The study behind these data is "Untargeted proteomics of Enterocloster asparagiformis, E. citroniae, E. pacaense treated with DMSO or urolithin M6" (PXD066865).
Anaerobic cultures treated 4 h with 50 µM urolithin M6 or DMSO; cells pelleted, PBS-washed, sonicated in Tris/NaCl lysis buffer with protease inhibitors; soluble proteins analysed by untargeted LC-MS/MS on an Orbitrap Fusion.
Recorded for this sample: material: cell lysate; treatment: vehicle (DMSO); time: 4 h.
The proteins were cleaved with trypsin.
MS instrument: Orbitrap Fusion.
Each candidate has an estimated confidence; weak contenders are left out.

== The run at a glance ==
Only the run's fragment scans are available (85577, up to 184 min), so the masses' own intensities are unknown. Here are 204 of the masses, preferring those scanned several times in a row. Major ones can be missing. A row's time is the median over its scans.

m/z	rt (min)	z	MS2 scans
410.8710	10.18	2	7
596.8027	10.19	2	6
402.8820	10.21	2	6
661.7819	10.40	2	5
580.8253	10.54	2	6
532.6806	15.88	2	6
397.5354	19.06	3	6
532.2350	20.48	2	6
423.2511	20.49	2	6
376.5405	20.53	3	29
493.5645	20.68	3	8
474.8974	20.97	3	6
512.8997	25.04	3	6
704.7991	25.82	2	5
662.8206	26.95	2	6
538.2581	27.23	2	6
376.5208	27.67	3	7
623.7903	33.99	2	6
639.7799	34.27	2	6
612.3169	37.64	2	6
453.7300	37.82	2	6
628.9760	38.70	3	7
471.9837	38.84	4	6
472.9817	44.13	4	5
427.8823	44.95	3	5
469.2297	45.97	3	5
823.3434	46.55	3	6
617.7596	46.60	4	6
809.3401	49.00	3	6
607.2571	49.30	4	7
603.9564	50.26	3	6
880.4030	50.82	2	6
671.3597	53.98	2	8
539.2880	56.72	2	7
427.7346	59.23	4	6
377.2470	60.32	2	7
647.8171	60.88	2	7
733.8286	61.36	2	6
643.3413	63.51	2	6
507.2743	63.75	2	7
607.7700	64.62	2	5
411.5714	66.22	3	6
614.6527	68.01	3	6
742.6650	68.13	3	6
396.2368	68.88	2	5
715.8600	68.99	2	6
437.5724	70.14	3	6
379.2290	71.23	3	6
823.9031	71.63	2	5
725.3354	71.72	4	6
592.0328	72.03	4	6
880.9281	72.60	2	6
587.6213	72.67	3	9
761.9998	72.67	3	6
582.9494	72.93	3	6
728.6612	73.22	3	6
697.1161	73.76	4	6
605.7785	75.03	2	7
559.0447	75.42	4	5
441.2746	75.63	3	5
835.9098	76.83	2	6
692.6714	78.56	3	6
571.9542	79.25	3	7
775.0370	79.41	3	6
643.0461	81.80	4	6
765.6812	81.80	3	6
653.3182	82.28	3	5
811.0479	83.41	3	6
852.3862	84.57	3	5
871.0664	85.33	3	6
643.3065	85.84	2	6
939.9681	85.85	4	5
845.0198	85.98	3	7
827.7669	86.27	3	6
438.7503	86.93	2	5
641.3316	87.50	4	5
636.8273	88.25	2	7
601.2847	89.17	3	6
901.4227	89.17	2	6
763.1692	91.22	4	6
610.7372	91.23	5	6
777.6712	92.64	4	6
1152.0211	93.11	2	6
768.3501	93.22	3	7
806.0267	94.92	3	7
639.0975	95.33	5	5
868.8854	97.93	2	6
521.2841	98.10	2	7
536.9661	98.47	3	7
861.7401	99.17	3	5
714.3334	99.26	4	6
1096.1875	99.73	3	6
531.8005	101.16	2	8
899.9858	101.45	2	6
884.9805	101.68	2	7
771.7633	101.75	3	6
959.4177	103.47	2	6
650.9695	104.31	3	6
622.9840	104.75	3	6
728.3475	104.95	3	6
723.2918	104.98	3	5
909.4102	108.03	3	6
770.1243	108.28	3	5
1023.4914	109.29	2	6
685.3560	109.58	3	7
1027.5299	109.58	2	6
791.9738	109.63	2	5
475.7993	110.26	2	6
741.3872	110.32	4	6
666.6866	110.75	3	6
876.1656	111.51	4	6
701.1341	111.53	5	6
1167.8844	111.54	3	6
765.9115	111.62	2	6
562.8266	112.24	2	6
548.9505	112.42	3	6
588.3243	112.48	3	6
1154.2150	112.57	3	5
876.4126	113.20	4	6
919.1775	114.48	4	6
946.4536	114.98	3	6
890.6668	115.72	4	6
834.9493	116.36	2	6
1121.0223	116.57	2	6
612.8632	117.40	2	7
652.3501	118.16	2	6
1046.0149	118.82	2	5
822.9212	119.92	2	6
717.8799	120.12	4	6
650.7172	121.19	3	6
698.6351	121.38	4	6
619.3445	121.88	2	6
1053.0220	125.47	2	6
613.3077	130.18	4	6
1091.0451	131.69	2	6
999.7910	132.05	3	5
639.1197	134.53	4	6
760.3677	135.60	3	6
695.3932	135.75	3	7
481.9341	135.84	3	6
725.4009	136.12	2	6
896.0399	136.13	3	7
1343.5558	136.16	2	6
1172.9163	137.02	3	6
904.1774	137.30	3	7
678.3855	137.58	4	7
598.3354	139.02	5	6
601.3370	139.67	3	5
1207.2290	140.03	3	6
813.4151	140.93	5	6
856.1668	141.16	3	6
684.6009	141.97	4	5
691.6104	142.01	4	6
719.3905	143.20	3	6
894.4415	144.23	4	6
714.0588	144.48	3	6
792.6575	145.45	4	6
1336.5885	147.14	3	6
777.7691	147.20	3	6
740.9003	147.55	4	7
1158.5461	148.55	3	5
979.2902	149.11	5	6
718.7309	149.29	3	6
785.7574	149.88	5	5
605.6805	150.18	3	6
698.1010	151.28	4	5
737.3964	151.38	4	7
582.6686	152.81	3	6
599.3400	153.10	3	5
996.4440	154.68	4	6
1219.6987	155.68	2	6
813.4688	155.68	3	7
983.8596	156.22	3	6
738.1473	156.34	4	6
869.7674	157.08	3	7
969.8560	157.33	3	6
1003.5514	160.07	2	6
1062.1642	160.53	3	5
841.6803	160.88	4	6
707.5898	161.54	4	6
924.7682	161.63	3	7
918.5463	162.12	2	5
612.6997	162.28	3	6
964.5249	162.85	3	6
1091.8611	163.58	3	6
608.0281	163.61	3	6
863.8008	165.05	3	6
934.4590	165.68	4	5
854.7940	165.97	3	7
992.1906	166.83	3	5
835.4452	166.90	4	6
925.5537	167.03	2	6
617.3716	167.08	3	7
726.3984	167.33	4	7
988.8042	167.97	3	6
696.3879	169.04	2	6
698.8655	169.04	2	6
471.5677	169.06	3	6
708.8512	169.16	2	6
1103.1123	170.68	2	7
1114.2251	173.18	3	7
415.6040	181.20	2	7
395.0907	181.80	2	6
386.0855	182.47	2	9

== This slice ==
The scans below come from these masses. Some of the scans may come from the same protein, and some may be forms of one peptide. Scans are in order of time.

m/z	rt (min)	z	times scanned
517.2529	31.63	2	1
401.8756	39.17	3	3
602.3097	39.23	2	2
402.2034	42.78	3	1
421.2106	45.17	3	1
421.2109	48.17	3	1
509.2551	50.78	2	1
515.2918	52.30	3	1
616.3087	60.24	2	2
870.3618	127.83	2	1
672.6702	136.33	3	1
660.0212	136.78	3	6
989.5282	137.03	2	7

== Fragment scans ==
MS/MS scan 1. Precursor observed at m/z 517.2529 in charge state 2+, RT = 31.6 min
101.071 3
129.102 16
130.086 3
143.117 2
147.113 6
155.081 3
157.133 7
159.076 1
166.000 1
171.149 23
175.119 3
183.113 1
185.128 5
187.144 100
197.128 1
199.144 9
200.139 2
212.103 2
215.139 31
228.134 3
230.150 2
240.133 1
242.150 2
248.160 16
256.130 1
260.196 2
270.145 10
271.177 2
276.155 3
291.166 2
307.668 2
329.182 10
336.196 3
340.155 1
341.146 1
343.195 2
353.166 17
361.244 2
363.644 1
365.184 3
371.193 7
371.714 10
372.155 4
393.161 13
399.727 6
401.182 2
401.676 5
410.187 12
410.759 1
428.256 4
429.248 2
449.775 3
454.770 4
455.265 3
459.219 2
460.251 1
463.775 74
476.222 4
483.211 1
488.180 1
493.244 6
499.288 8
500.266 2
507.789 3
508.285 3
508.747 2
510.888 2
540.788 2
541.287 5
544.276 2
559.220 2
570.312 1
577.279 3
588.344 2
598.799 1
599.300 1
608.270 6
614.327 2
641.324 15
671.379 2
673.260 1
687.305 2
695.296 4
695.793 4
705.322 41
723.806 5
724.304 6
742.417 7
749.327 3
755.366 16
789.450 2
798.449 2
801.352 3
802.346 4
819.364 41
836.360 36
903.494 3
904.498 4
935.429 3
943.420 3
Ion assignments: 147.113 (y1 +K), 365.184 (y3 +M(ox)A), 493.244 (y4 +Q), 608.270 (y5 +D), 705.322 (y6 +P), 353.166 (y6++), 819.364 (y7 +N), 410.187 (y7++), 215.139 (b2 +TI), 329.182 (b3 +N), 129.102 (y1-H2O), 130.086 (y1-NH3), 200.139 (y2-H2O), 429.248 (y4-CH4SO), 476.222 (y4-NH3), 544.276 (y5-CH4SO), 641.324 (y6-CH4SO), 755.366 (y7-CH4SO), 801.352 (y7-H2O), 802.346 (y7-NH3), 401.182 (y7-H2O++), 401.676 (y7-NH3++), 197.128 (b2-H2O), 187.144 (a2), 212.103 (int(NP)), 228.134 (int(IN)), 341.146 (int(PDQ)), 488.180 (int(PDQM(ox))), 559.220 (int(PDQM(ox)A)), 101.071 (Q immonium)
Match: TINPDQM(ox)AK
Probability: 0.99
Source protein: NADPH-dependent butanol dehydrogenase (adh, C0D5Y6, [Clostridium] asparagiforme)

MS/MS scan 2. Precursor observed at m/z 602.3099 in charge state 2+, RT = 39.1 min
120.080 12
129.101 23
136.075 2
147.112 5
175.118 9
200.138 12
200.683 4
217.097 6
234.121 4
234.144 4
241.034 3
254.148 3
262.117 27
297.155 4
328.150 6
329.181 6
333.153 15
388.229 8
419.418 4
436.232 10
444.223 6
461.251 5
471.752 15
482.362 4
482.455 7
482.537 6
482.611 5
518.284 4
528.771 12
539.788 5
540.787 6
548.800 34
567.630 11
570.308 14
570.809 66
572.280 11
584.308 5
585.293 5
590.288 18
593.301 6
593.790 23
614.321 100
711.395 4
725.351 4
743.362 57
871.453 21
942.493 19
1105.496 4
Ion assignments: 175.118 (y1 +R), 388.229 (y4 +AAA), 614.321 (y6 +PE), 743.362 (y7 +E), 871.453 (y8 +K), 436.232 (y8++), 942.493 (y9 +A), 471.752 (y9++), 528.771 (y10++ +N), 262.117 (b2 +FN), 333.153 (b3 +A), 461.251 (b4 +K), 590.288 (b5 +E), 725.351 (y7-H2O), 444.223 (b4-NH3), 572.280 (b5-H2O), 234.121 (a2), 593.301 (parent-H2O++), 593.790 (parent-NH3++), 200.138 (int(AK)), 329.181 (int(AKE)), 120.080 (F immonium)
Match: FNAKEPEAAAR
Probability: 0.99
Source protein: NADPH-dependent butanol dehydrogenase (adh, C0D5Y6, [Clostridium] asparagiforme)

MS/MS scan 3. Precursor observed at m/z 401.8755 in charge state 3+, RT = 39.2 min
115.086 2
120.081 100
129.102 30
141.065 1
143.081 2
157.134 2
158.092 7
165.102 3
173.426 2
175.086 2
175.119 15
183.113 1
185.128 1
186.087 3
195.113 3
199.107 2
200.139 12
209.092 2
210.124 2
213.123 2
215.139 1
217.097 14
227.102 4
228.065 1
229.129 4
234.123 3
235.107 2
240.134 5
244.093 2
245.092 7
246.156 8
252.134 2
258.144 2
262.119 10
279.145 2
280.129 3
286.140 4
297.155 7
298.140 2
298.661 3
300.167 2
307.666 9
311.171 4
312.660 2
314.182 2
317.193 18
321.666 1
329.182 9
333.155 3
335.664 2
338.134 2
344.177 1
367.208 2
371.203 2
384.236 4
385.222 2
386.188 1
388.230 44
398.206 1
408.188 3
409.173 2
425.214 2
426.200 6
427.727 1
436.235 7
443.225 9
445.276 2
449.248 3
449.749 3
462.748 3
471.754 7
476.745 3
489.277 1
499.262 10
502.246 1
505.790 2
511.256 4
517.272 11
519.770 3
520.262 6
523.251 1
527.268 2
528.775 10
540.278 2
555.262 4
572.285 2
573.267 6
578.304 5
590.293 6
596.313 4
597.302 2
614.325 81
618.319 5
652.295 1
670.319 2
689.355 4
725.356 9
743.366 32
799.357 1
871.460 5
The same neutral mass as scan 2, at another charge and at about the same time. Shared peaks include scan 2's y1, y4, y6, y7, y8, y8++, y9++ and y10++.
Ion assignments: 175.119 (y1 +R), 246.156 (y2 +A), 317.193 (y3 +A), 388.230 (y4 +A), 517.272 (y5 +E), 614.325 (y6 +P), 307.666 (y6++), 743.366 (y7 +E), 871.460 (y8 +K), 436.235 (y8++), 471.754 (y9++ +A), 528.775 (y10++ +N), 262.119 (b2 +FN), 333.155 (b3 +A), 590.293 (b5 +KE), 344.177 (b6++ +P), 158.092 (y1-NH3), 229.129 (y2-NH3), 300.167 (y3-NH3), 371.203 (y4-NH3), 499.262 (y5-H2O), 596.313 (y6-H2O), 597.302 (y6-NH3), 298.661 (y6-H2O++), 725.356 (y7-H2O), 462.748 (y9-H2O++), 519.770 (y10-H2O++), 520.262 (y10-NH3++), 245.092 (b2-NH3), 572.285 (b5-H2O), 573.267 (b5-NH3), 670.319 (b6-NH3), 335.664 (b6-NH3++), 799.357 (b7-NH3), 234.123 (a2), 115.086 (int(AA-CO)), 143.081 (int(AA)), 186.087 (int(NA)), 199.107 (int(EP-CO)), 200.139 (int(AK)), 209.092 (int(EP-H2O)), 227.102 (int(EP)), 240.134 (int(KE-H2O)), 258.144 (int(KE)), 280.129 (int(PEA-H2O)), 298.140 (int(PEA)), 311.171 (int(AKE-H2O)), 314.182 (int(NAK)), 329.182 (int(AKE)), 443.225 (int(NAKE)), 120.081 (F immonium)
Match: FNAKEPEAAAR
Probability: 0.99
Source protein: NADPH-dependent butanol dehydrogenase (adh, C0D5Y6, [Clostridium] asparagiforme)

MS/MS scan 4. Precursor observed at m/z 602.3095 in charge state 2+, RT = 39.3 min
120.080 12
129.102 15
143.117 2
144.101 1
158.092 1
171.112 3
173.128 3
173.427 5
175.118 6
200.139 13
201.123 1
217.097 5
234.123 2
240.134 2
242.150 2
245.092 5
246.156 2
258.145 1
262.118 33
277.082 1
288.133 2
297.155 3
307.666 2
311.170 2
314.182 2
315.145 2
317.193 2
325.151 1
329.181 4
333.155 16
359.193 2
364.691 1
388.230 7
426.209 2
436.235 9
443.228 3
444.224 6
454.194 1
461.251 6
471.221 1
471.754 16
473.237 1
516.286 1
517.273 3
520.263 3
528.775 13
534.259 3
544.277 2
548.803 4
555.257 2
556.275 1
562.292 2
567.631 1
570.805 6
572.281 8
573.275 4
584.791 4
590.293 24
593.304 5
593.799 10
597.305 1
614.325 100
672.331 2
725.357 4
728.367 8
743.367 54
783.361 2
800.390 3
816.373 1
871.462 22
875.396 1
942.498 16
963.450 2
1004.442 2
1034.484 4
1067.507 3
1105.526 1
The same neutral mass as scan 3, in a different charge state and at about the same time. Recurring here: scan 3's y5, y6, y6++, y7, y8, y8++, y9++ and y10++.
Ion assignments: 175.118 (y1 +R), 246.156 (y2 +A), 317.193 (y3 +A), 388.230 (y4 +A), 517.273 (y5 +E), 614.325 (y6 +P), 307.666 (y6++), 743.367 (y7 +E), 871.462 (y8 +K), 436.235 (y8++), 942.498 (y9 +A), 471.754 (y9++), 528.775 (y10++ +N), 262.118 (b2 +FN), 333.155 (b3 +A), 461.251 (b4 +K), 590.293 (b5 +E), 158.092 (y1-NH3), 725.357 (y7-H2O), 520.263 (y10-NH3++), 245.092 (b2-NH3), 315.145 (b3-H2O), 572.281 (b5-H2O), 471.221 (b9-NH3++), 234.123 (a2), 593.304 (parent-H2O++), 593.799 (parent-NH3++), 200.139 (int(AK)), 240.134 (int(KE-H2O)), 258.145 (int(KE)), 311.170 (int(AKE-H2O)), 314.182 (int(NAK)), 329.181 (int(AKE)), 443.228 (int(NAKE)), 120.080 (F immonium)
Match: FNAKEPEAAAR
Probability: 0.99
Source protein: NADPH-dependent butanol dehydrogenase (adh, C0D5Y6, [Clostridium] asparagiforme)

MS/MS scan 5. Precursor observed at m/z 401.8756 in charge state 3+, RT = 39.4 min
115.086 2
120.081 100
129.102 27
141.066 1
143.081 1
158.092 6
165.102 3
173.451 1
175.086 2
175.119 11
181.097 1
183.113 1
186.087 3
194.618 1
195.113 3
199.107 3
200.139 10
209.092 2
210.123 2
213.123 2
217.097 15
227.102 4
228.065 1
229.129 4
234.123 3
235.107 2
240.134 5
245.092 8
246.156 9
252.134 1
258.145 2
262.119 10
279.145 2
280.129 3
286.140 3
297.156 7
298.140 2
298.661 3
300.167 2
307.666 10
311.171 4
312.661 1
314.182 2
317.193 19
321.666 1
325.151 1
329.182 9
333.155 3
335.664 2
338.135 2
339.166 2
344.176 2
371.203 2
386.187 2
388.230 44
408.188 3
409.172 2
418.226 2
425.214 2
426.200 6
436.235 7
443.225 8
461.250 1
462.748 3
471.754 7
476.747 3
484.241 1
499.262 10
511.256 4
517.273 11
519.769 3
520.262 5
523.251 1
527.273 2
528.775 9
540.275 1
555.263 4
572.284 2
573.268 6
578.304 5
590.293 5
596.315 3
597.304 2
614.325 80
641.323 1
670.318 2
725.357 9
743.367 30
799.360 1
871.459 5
The same neutral mass as scan 2, at another charge and at about the same time. Recurring here: that scan's y1, y4, y6, y7, y8, y8++, y9++ and y10++.
Ion assignments: 175.119 (y1 +R), 246.156 (y2 +A), 317.193 (y3 +A), 388.230 (y4 +A), 194.618 (y4++), 517.273 (y5 +E), 614.325 (y6 +P), 307.666 (y6++), 743.367 (y7 +E), 871.459 (y8 +K), 436.235 (y8++), 471.754 (y9++ +A), 528.775 (y10++ +N), 262.119 (b2 +FN), 333.155 (b3 +A), 461.250 (b4 +K), 590.293 (b5 +E), 344.176 (b6++ +P), 158.092 (y1-NH3), 229.129 (y2-NH3), 300.167 (y3-NH3), 371.203 (y4-NH3), 499.262 (y5-H2O), 596.315 (y6-H2O), 597.304 (y6-NH3), 298.661 (y6-H2O++), 725.357 (y7-H2O), 462.748 (y9-H2O++), 519.769 (y10-H2O++), 520.262 (y10-NH3++), 245.092 (b2-NH3), 572.284 (b5-H2O), 573.268 (b5-NH3), 670.318 (b6-NH3), 335.664 (b6-NH3++), 799.360 (b7-NH3), 234.123 (a2), 115.086 (int(AA-CO)), 143.081 (int(AA)), 186.087 (int(NA)), 199.107 (int(EP-CO)), 200.139 (int(AK)), 209.092 (int(EP-H2O)), 227.102 (int(EP)), 240.134 (int(KE-H2O)), 258.145 (int(KE)), 280.129 (int(PEA-H2O)), 298.140 (int(PEA)), 311.171 (int(AKE-H2O)), 314.182 (int(NAK)), 329.182 (int(AKE)), 443.225 (int(NAKE)), 484.241 (int(KEPE)), 120.081 (F immonium)
Match: FNAKEPEAAAR
Probability: 0.99
Source protein: NADPH-dependent butanol dehydrogenase (adh, C0D5Y6, [Clostridium] asparagiforme)

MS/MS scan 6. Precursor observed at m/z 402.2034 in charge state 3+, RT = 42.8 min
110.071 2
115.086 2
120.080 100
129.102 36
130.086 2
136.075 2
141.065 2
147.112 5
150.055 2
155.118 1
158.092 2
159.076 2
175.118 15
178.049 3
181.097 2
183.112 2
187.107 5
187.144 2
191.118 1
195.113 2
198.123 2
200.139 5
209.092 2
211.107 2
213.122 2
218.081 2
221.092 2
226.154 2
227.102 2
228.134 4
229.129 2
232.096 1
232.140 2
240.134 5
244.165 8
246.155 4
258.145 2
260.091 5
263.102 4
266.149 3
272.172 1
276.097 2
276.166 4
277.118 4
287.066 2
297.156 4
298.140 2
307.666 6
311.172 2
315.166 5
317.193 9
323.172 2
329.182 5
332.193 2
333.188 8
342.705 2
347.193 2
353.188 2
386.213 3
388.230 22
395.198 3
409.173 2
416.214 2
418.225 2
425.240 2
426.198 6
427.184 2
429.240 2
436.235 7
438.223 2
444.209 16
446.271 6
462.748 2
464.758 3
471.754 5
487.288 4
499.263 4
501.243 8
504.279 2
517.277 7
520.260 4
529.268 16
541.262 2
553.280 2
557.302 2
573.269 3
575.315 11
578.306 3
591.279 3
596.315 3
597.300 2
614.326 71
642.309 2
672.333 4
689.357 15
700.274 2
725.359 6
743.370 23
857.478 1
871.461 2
Against scan 2, this peptide measures about 0.98 Da heavier. The peaks in common include that scan's y1, y4, y6, y7, y8, y8++ and y9++. Moved by the same mass, divided by the ion's charge: scan 2's b2 to 263.102, b5 to 591.279, y10++ to 529.268.
Ion assignments: 175.118 (y1 +R), 246.155 (y2 +A), 317.193 (y3 +A), 388.230 (y4 +A), 517.277 (y5 +E), 614.326 (y6 +P), 307.666 (y6++), 743.370 (y7 +E), 871.461 (y8 +K), 436.235 (y8++), 471.754 (y9++ +A), 529.268 (y10++ +N(deam)), 263.102 (b2 +FN(deam)), 591.279 (b5 +AKE), 158.092 (y1-NH3), 229.129 (y2-NH3), 499.263 (y5-H2O), 596.315 (y6-H2O), 597.300 (y6-NH3), 725.359 (y7-H2O), 462.748 (y9-H2O++), 520.260 (y10-H2O++), 573.269 (b5-H2O), 200.139 (int(AK)), 209.092 (int(EP-H2O)), 227.102 (int(EP)), 240.134 (int(KE-H2O)), 258.145 (int(KE)), 298.140 (int(PEA)), 311.172 (int(AKE-H2O)), 315.166 (int(N(deam)AK)), 329.182 (int(AKE)), 427.184 (int(EPEA)), 444.209 (int(N(deam)AKE)), 120.080 (F immonium)
Match: FN(deam)AKEPEAAAR
Probability: 0.99
Source protein: NADPH-dependent butanol dehydrogenase (adh, C0D5Y6, [Clostridium] asparagiforme)

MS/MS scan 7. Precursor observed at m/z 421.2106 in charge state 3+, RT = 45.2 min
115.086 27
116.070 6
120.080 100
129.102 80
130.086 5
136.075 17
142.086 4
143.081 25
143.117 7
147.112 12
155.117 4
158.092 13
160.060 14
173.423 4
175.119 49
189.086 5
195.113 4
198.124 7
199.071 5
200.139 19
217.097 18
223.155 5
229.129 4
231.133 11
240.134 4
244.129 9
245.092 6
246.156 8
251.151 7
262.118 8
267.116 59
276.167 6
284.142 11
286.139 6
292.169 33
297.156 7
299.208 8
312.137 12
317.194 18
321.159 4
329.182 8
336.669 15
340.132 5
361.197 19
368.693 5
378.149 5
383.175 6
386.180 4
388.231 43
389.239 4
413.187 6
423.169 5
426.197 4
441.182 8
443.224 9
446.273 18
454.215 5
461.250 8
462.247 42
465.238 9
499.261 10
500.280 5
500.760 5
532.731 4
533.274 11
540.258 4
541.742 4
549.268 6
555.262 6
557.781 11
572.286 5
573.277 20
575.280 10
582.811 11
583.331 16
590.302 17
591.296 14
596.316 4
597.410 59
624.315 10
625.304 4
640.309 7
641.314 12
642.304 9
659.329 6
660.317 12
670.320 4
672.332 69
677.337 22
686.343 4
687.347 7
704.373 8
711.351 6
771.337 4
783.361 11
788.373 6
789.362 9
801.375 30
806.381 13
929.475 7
Ion assignments: no assignments
Match: none found

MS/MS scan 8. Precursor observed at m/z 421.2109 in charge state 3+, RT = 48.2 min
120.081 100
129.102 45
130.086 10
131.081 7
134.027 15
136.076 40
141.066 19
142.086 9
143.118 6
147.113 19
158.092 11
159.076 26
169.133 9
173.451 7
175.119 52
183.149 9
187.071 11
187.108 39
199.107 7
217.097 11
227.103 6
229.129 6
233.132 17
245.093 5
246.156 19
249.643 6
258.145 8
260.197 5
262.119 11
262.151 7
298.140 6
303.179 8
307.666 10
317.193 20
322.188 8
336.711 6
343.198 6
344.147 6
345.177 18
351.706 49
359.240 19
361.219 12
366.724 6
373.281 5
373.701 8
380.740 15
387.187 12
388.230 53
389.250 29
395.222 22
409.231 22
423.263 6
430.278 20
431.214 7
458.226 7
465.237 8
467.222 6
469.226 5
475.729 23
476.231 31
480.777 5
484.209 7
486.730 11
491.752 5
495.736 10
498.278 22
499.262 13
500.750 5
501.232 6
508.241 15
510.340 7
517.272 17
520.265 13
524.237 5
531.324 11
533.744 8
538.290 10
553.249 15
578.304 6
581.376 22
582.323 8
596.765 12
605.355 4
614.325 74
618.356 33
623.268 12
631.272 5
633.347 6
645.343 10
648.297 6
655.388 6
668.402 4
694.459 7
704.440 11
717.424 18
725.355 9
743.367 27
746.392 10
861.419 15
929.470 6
Against scan 2, this peptide measures about 58.01 Da heavier. Shared peaks include that scan's b2, y1, y4, y6 and y7. Shifted by that mass, divided by the ion's charge: that scan's b5 to 648.297, y8 to 929.470, y8++ to 465.237.
Ion assignments: 175.119 (y1 +R), 246.156 (y2 +A), 317.193 (y3 +A), 388.230 (y4 +A), 517.272 (y5 +E), 614.325 (y6 +P), 307.666 (y6++), 743.367 (y7 +E), 929.470 (y8 +K(cm)), 465.237 (y8++), 262.119 (b2 +FN), 648.297 (b5 +AK(cm)E), 158.092 (y1-NH3), 229.129 (y2-NH3), 499.262 (y5-H2O), 725.355 (y7-H2O), 491.752 (y9-H2O++), 245.093 (b2-NH3), 631.272 (b5-NH3), 298.140 (int(PEA)), 387.187 (int(AK(cm)E)), 501.232 (int(NAK(cm)E)), 120.081 (F immonium)
Match: FNAK(cm)EPEAAAR
Probability: 0.75
Source protein: NADPH-dependent butanol dehydrogenase (adh, C0D5Y6, [Clostridium] asparagiforme), if the peptide is right

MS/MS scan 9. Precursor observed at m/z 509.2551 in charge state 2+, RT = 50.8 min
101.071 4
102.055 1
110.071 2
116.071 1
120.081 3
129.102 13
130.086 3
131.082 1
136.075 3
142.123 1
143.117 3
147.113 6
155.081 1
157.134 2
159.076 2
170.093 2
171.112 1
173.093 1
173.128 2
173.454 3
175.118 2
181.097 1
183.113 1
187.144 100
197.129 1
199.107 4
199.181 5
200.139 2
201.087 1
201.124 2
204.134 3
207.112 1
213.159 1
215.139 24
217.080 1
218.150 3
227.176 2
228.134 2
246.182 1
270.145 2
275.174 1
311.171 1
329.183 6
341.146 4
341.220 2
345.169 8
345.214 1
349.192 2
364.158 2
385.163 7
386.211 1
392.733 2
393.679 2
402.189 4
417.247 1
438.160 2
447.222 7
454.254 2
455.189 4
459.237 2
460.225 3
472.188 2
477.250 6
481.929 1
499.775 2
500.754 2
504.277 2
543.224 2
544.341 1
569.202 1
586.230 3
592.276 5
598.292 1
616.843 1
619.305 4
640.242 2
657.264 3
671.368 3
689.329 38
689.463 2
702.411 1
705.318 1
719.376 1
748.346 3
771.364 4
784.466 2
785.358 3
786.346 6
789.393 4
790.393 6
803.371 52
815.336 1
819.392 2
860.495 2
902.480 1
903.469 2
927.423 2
Relative to scan 1, this peptide measures about 16.00 Da lighter. Recurring here: scan 1's b2, b3 and y1. Shifted by that mass, divided by the ion's charge: that scan's y3 to 349.192, y4 to 477.250, y5 to 592.276, y6 to 689.329, y6++ to 345.169.
Ion assignments: 147.113 (y1 +K), 218.150 (y2 +A), 349.192 (y3 +M), 477.250 (y4 +Q), 592.276 (y5 +D), 689.329 (y6 +P), 345.169 (y6++), 803.371 (y7 +N), 402.189 (y7++), 215.139 (b2 +TI), 329.183 (b3 +N), 129.102 (y1-H2O), 130.086 (y1-NH3), 200.139 (y2-H2O), 201.124 (y2-NH3), 459.237 (y4-H2O), 460.225 (y4-NH3), 785.358 (y7-H2O), 786.346 (y7-NH3), 393.679 (y7-NH3++), 197.129 (b2-H2O), 311.171 (b3-H2O), 187.144 (a2), 228.134 (int(IN)), 341.146 (int(PDQ)), 455.189 (int(NPDQ)), 472.188 (int(PDQM)), 543.224 (int(PDQMA)), 101.071 (Q immonium)
Match: TINPDQMAK
Probability: 0.99
Source protein: NADPH-dependent butanol dehydrogenase (adh, C0D5Y6, [Clostridium] asparagiforme)

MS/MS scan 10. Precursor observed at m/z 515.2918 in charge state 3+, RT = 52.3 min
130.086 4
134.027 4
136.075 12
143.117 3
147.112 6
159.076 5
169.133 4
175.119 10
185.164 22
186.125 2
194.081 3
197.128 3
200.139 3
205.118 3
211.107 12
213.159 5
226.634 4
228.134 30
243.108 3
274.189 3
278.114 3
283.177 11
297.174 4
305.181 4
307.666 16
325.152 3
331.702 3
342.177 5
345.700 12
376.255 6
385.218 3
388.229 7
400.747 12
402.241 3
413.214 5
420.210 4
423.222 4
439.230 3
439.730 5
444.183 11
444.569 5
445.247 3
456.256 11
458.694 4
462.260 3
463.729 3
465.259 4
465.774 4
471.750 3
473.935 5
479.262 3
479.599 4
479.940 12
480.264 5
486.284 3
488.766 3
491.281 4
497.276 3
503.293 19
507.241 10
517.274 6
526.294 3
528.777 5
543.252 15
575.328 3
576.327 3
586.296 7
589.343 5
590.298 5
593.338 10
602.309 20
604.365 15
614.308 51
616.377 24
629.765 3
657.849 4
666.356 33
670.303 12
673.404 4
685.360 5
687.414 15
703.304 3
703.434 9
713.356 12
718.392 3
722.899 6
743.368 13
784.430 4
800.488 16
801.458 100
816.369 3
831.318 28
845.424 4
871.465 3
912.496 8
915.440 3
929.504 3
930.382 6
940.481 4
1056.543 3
Compared with scan 2, the neutral mass is about 340.25 Da heavier. Shared peaks include that scan's y1, y4, y7, y8, y9++ and y10++. Shifted by that mass: scan 2's b3 to 673.404 (b6 here).
Ion assignments: 175.119 (y1 +R), 388.229 (y4 +AAA), 517.274 (y5 +E), 307.666 (y6++ +P), 743.368 (y7 +E), 871.465 (y8 +K), 471.750 (y9++ +A), 1056.543 (y10 +N), 528.777 (y10++), 602.309 (y11++ +F), 666.356 (y12++ +K), 722.899 (y13++ +I), 213.159 (b2 +VI), 673.404 (b6), 465.774 (b8++ +KE), 657.849 (y12-NH3++), 185.164 (a2)
Match: VIKFNAKEPEAAAR
Probability: 0.99
Source protein: NADPH-dependent butanol dehydrogenase (adh, C0D5Y6, [Clostridium] asparagiforme)

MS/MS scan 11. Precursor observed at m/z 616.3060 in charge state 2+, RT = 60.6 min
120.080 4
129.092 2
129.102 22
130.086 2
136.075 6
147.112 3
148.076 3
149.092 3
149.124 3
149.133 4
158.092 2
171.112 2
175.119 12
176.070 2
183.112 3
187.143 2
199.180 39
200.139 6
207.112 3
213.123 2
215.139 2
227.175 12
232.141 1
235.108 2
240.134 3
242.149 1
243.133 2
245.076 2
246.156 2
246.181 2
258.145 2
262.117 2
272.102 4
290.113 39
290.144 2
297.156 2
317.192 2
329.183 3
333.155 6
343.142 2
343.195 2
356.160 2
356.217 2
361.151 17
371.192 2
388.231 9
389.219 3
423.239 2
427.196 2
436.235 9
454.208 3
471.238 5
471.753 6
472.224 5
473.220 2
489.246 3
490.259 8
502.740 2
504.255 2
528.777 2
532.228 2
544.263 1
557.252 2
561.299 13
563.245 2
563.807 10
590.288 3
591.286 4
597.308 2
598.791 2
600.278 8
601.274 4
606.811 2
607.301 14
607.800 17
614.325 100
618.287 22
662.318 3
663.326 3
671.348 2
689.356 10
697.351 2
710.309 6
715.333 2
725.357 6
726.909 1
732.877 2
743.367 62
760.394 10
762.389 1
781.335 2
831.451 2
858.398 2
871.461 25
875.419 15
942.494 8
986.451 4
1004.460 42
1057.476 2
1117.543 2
Compared with scan 2, this peptide measures about 27.99 Da heavier. The peaks in common include that scan's y4, y6, y7, y8, y8++, y9, y9++ and y10++. Shifted by that mass: scan 2's b2 to 290.113, b3 to 361.151, b4 to 489.246, b5 to 618.287.
Ion assignments: 175.119 (y1 +R), 246.156 (y2 +A), 317.192 (y3 +A), 388.231 (y4 +A), 614.325 (y6 +PE), 743.367 (y7 +E), 871.461 (y8 +K), 436.235 (y8++), 942.494 (y9 +A), 471.753 (y9++), 528.777 (y10++ +N), 176.070 (b1 +(fo)-F), 290.113 (b2 +N), 361.151 (b3 +A), 489.246 (b4 +K), 618.287 (b5 +E), 715.333 (b6 +P), 986.451 (b9 +EAA), 158.092 (y1-NH3), 725.357 (y7-H2O), 272.102 (b2-H2O), 343.142 (b3-H2O), 471.238 (b4-H2O), 472.224 (b4-NH3), 600.278 (b5-H2O), 148.076 (a1), 262.117 (a2), 333.155 (a3), 590.288 (a5), 607.301 (parent-H2O++), 607.800 (parent-NH3++), 200.139 (int(AK)), 240.134 (int(KE-H2O)), 258.145 (int(KE)), 329.183 (int(AKE)), 120.080 (F immonium)
Match: (fo)-FNAKEPEAAAR
Probability: 0.85
Source protein: NADPH-dependent butanol dehydrogenase (adh, C0D5Y6, [Clostridium] asparagiforme)

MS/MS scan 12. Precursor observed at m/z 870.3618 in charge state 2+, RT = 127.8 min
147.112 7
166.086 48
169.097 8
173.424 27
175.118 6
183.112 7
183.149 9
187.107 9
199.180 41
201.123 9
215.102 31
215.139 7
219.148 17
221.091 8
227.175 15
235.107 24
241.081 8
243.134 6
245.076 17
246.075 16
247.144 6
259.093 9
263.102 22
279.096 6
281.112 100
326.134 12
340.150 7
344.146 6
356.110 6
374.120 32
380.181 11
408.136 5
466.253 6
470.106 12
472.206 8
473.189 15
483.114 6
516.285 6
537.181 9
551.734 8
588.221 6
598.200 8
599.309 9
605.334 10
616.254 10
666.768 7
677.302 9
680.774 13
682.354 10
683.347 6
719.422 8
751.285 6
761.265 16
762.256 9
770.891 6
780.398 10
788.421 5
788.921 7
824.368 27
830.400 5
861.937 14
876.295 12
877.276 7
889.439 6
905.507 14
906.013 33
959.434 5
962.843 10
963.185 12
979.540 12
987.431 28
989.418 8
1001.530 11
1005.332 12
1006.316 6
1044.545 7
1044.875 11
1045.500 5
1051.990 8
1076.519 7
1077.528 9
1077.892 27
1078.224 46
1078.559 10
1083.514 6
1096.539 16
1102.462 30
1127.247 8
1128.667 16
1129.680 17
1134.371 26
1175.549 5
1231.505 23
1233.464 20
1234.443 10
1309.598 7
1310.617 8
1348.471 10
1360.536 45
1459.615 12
Ion assignments: 166.086 (y1 +F), 281.112 (y2 +D), 380.181 (y3 +V), 227.175 (b2 +LL), 516.285 (b4 +KC[+58.0055]), 677.302 (b5 +C[+58.0055]), 824.368 (b6 +F), 987.431 (b7 +Y), 1102.462 (b8 +D), 551.734 (b8++), 1231.505 (b9 +E), 616.254 (b9++), 1360.536 (b10 +E), 680.774 (b10++), 1459.615 (b11 +V), 263.102 (y2-H2O), 199.180 (a2), 959.434 (a7), 326.134 (int(EVD-H2O)), 344.146 (int(EVD)), 356.110 (int(DEE-H2O)), 374.120 (int(DEE)), 470.106 (int(C[+58.0055]C[+58.0055]F)), 473.189 (int(DEEV)), 537.181 (int(YDEE)), 598.200 (int(KC[+58.0055]C[+58.0055]F))
Match: LLKC[+58.0055]C[+58.0055]FYDEEVDF
Probability: 0.90
Source protein: NADPH-dependent butanol dehydrogenase (adh, C0D5Y6, [Clostridium] asparagiforme)

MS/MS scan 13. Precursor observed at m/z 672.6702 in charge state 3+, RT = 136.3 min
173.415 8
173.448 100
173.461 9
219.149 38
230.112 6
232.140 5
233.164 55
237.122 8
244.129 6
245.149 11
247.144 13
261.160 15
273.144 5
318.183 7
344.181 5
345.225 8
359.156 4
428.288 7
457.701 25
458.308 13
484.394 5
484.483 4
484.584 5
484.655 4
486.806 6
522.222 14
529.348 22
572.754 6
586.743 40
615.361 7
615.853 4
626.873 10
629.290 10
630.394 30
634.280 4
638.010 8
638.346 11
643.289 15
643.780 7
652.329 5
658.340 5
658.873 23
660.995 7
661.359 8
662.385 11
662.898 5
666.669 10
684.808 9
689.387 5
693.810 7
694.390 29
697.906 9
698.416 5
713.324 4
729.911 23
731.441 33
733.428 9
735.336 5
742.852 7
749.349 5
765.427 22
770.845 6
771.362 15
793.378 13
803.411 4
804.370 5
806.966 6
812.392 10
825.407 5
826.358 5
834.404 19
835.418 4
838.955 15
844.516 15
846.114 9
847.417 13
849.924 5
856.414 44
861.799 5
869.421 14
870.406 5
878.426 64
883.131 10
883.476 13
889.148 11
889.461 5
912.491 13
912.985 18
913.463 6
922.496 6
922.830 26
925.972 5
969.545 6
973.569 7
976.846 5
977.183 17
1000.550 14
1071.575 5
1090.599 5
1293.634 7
Ion assignments: 232.140 (y2 +GR), 345.225 (y3 +I), 458.308 (y4 +L), 529.348 (y5 +A), 630.394 (y6 +T), 731.441 (y7 +T), 844.516 (y8 +L), 973.569 (y9 +E), 742.852 (y14++), 793.378 (y15++ +T), 849.924 (y16++ +L), 878.426 (y17++ +G), 261.160 (b2 +FI), 318.183 (b3 +G), 869.421 (y17-H2O++), 925.972 (y18-H2O++), 233.164 (a2), 666.669 (parent-H2O+++), 230.112 (int(TGA)), 344.181 (int(ELT))
Match: FIGLTGATDEELTTALIGR, carrying a calcium ion in place of two protons (+37.947 Da) at an undetermined site
Probability: 0.90
Source protein: NADPH-dependent butanol dehydrogenase (adh, C0D5Y6, [Clostridium] asparagiforme)

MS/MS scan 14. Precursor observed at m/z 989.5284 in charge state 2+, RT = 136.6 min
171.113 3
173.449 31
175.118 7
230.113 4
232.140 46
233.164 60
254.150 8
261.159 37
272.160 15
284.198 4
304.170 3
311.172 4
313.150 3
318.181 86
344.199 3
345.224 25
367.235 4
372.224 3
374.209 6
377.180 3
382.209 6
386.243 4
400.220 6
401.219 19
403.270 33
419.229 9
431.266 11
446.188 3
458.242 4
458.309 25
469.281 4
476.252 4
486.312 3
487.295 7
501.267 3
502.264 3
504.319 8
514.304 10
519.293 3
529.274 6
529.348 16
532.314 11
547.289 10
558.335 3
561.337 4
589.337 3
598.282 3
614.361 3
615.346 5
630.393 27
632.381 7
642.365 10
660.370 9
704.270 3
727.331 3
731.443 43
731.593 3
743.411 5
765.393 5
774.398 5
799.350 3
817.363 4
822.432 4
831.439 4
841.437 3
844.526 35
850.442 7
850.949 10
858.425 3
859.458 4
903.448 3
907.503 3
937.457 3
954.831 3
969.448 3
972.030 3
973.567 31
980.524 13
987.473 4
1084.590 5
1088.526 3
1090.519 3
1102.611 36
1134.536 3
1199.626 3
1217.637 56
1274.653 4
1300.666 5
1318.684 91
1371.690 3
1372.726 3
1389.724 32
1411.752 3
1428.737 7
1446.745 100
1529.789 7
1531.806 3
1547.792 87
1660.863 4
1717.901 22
Relative to scan 13, this peptide measures about 37.95 Da lighter. Shared peaks include that scan's y2, y3, y4, y5, y6, y7, y8 and y9. Moved by the same mass, divided by the ion's charge: that scan's y15++ to 774.398, y17++ to 859.458.
Ion assignments: 175.118 (y1 +R), 232.140 (y2 +G), 345.224 (y3 +I), 458.309 (y4 +L), 529.348 (y5 +A), 630.393 (y6 +T), 731.443 (y7 +T), 844.526 (y8 +L), 973.567 (y9 +E), 487.295 (y9++), 1102.611 (y10 +E), 1217.637 (y11 +D), 1318.684 (y12 +T), 1389.724 (y13 +A), 1446.745 (y14 +G), 1547.792 (y15 +T), 774.398 (y15++), 1660.863 (y16 +L), 1717.901 (y17 +G), 859.458 (y17++), 261.159 (b2 +FI), 318.181 (b3 +G), 431.266 (b4 +L), 532.314 (b5 +T), 589.337 (b6 +G), 660.370 (b7 +A), 1134.536 (b11), 1084.590 (y10-H2O), 1199.626 (y11-H2O), 1300.666 (y12-H2O), 1428.737 (y14-H2O), 1529.789 (y15-H2O), 765.393 (y15-H2O++), 822.432 (y16-NH3++), 850.442 (y17-H2O++), 850.949 (y17-NH3++), 514.304 (b5-H2O), 642.365 (b7-H2O), 743.411 (b8-H2O), 858.425 (b9-H2O), 987.473 (b10-H2O), 233.164 (a2), 403.270 (a4), 504.319 (a5), 561.337 (a6), 632.381 (a7), 980.524 (parent-H2O++), 171.113 (int(IG)), 230.113 (int(TGA)), 254.150 (int(GLT-H2O)), 272.160 (int(GLT)), 284.198 (int(IGL))
Match: FIGLTGATDEELTTALIGR
Probability: 0.99
Source protein: NADPH-dependent butanol dehydrogenase (adh, C0D5Y6, [Clostridium] asparagiforme)

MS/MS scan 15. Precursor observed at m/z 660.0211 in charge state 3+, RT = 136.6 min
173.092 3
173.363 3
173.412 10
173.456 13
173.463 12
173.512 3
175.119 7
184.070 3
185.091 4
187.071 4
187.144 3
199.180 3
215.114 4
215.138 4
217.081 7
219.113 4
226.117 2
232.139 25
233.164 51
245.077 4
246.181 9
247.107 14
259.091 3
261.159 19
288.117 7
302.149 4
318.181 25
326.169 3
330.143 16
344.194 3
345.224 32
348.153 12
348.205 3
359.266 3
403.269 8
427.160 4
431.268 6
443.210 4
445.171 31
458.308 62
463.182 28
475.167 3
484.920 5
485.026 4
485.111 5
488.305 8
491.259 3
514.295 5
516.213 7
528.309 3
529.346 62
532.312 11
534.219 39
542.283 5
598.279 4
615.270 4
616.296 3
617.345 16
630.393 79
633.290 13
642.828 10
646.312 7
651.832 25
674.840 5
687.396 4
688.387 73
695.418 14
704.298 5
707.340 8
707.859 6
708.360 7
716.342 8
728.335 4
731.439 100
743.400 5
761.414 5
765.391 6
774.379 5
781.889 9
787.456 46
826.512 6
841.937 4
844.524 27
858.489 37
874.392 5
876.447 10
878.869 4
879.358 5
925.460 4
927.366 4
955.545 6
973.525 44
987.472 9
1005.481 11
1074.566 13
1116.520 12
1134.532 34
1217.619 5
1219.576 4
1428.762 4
The same neutral mass as scan 14, at another charge and at about the same time. Recurring here: that scan's y1, y2, y3, y4, y5, y6, y7 and y8.
Ion assignments: 175.119 (y1 +R), 232.139 (y2 +G), 345.224 (y3 +I), 458.308 (y4 +L), 529.346 (y5 +A), 630.393 (y6 +T), 731.439 (y7 +T), 844.524 (y8 +L), 261.159 (b2 +FI), 318.181 (b3 +G), 431.268 (b4 +L), 532.312 (b5 +T), 761.414 (b8 +GAT), 876.447 (b9 +D), 1005.481 (b10 +E), 1134.532 (b11 +E), 215.114 (y2-NH3), 826.512 (y8-H2O), 955.545 (y9-H2O), 765.391 (y15-H2O++), 514.295 (b5-H2O), 743.400 (b8-H2O), 987.472 (b10-H2O), 1116.520 (b11-H2O), 233.164 (a2), 403.269 (a4), 173.092 (int(AT)), 187.144 (int(LT-CO)), 215.138 (int(LT)), 217.081 (int(TD)), 245.077 (int(DE)), 259.091 (int(EE)), 288.117 (int(ATD)), 475.167 (int(TDEE))
Match: FIGLTGATDEELTTALIGR
Probability: 0.99
Source protein: NADPH-dependent butanol dehydrogenase (adh, C0D5Y6, [Clostridium] asparagiforme)

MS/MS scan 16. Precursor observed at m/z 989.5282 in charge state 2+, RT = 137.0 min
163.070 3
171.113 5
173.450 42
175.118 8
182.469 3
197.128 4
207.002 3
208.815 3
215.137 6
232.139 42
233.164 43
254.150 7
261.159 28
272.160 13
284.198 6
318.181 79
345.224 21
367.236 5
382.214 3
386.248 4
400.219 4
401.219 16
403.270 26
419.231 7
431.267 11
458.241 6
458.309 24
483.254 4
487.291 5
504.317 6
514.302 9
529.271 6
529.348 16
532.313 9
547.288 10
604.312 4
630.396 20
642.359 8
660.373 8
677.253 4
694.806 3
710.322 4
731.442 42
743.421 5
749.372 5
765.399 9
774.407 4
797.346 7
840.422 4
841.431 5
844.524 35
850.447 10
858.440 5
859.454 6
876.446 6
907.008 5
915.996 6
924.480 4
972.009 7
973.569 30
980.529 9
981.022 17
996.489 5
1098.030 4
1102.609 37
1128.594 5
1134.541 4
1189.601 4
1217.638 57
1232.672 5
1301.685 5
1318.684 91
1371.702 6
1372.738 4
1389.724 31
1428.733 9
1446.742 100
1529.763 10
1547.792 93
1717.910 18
Same neutral mass as scan 15, at another charge and at about the same time. Recurring here: that scan's y1, y2, y3, y4, y5, y6, y7 and y8.
Ion assignments: 175.118 (y1 +R), 232.139 (y2 +G), 345.224 (y3 +I), 458.309 (y4 +L), 529.348 (y5 +A), 630.396 (y6 +T), 731.442 (y7 +T), 844.524 (y8 +L), 973.569 (y9 +E), 487.291 (y9++), 1102.609 (y10 +E), 1217.638 (y11 +D), 1318.684 (y12 +T), 1389.724 (y13 +A), 1446.742 (y14 +G), 1547.792 (y15 +T), 774.407 (y15++), 1717.910 (y17 +GL), 859.454 (y17++), 915.996 (y18++ +I), 261.159 (b2 +FI), 318.181 (b3 +G), 431.267 (b4 +L), 532.313 (b5 +T), 660.373 (b7 +GA), 876.446 (b9 +TD), 1134.541 (b11 +EE), 1371.702 (y13-H2O), 1428.733 (y14-H2O), 765.399 (y15-H2O++), 850.447 (y17-H2O++), 514.302 (b5-H2O), 642.359 (b7-H2O), 858.440 (b9-H2O), 233.164 (a2), 403.270 (a4), 504.317 (a5), 980.529 (parent-H2O++), 981.022 (parent-NH3++), 171.113 (int(IG)), 197.128 (int(LT-H2O)), 215.137 (int(LT)), 254.150 (int(GLT-H2O)), 272.160 (int(GLT)), 284.198 (int(IGL))
Match: FIGLTGATDEELTTALIGR
Probability: 0.99
Source protein: NADPH-dependent butanol dehydrogenase (adh, C0D5Y6, [Clostridium] asparagiforme)

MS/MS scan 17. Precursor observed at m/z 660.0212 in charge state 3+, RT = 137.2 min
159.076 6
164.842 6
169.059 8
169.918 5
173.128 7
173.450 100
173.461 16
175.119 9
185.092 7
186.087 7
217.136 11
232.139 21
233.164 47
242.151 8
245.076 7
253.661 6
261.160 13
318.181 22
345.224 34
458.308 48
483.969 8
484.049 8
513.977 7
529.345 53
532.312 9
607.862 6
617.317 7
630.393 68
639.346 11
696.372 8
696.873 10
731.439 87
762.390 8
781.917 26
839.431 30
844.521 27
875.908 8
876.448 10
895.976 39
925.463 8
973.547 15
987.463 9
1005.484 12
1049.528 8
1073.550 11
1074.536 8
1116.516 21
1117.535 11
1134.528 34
The same neutral mass as scan 16, at another charge and at about the same time. Shared peaks include that scan's y1, y2, y3, y4, y5, y6, y7 and y8.
Ion assignments: 175.119 (y1 +R), 232.139 (y2 +G), 345.224 (y3 +I), 458.308 (y4 +L), 529.345 (y5 +A), 630.393 (y6 +T), 731.439 (y7 +T), 844.521 (y8 +L), 261.160 (b2 +FI), 318.181 (b3 +G), 532.312 (b5 +LT), 876.448 (b9), 1005.484 (b10 +E), 1134.528 (b11 +E), 1116.516 (b11-H2O), 233.164 (a2), 159.076 (int(TG)), 245.076 (int(DE))
Match: FIGLTGATDEELTTALIGR
Probability: 0.99
Source protein: NADPH-dependent butanol dehydrogenase (adh, C0D5Y6, [Clostridium] asparagiforme)

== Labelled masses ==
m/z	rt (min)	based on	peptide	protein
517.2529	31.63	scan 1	TINPDQM(ox)AK	adh
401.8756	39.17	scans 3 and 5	FNAKEPEAAAR	adh
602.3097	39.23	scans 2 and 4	FNAKEPEAAAR	adh
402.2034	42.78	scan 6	FN(deam)AKEPEAAAR	adh
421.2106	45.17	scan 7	no label	-
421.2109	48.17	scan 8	FNAK(cm)EPEAAAR (uncertain)	adh, if the peptide is right
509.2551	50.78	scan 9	TINPDQMAK	adh
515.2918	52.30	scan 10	VIKFNAKEPEAAAR	adh
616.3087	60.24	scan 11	(fo)-FNAKEPEAAAR	adh
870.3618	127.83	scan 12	LLKC[+58.0055]C[+58.0055]FYDEEVDF	adh
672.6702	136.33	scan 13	FIGLTGATDEELTTALIGR and a calcium ion in place of two protons (+37.947 Da), position not fixed by the fragments	adh
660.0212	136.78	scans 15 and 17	FIGLTGATDEELTTALIGR	adh
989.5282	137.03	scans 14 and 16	FIGLTGATDEELTTALIGR	adh

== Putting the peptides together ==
- Scans 1, 2, 3, 4, 5, 6, 9, 10, 11, 12, 13, 14, 15, 16 and 17: 5 peptides of NADPH-dependent butanol dehydrogenase (adh, C0D5Y6, [Clostridium] asparagiforme). These scans cover residues 329-342, 349-367 and 417-438 of its 438 residues. Scan 8 may belong here too.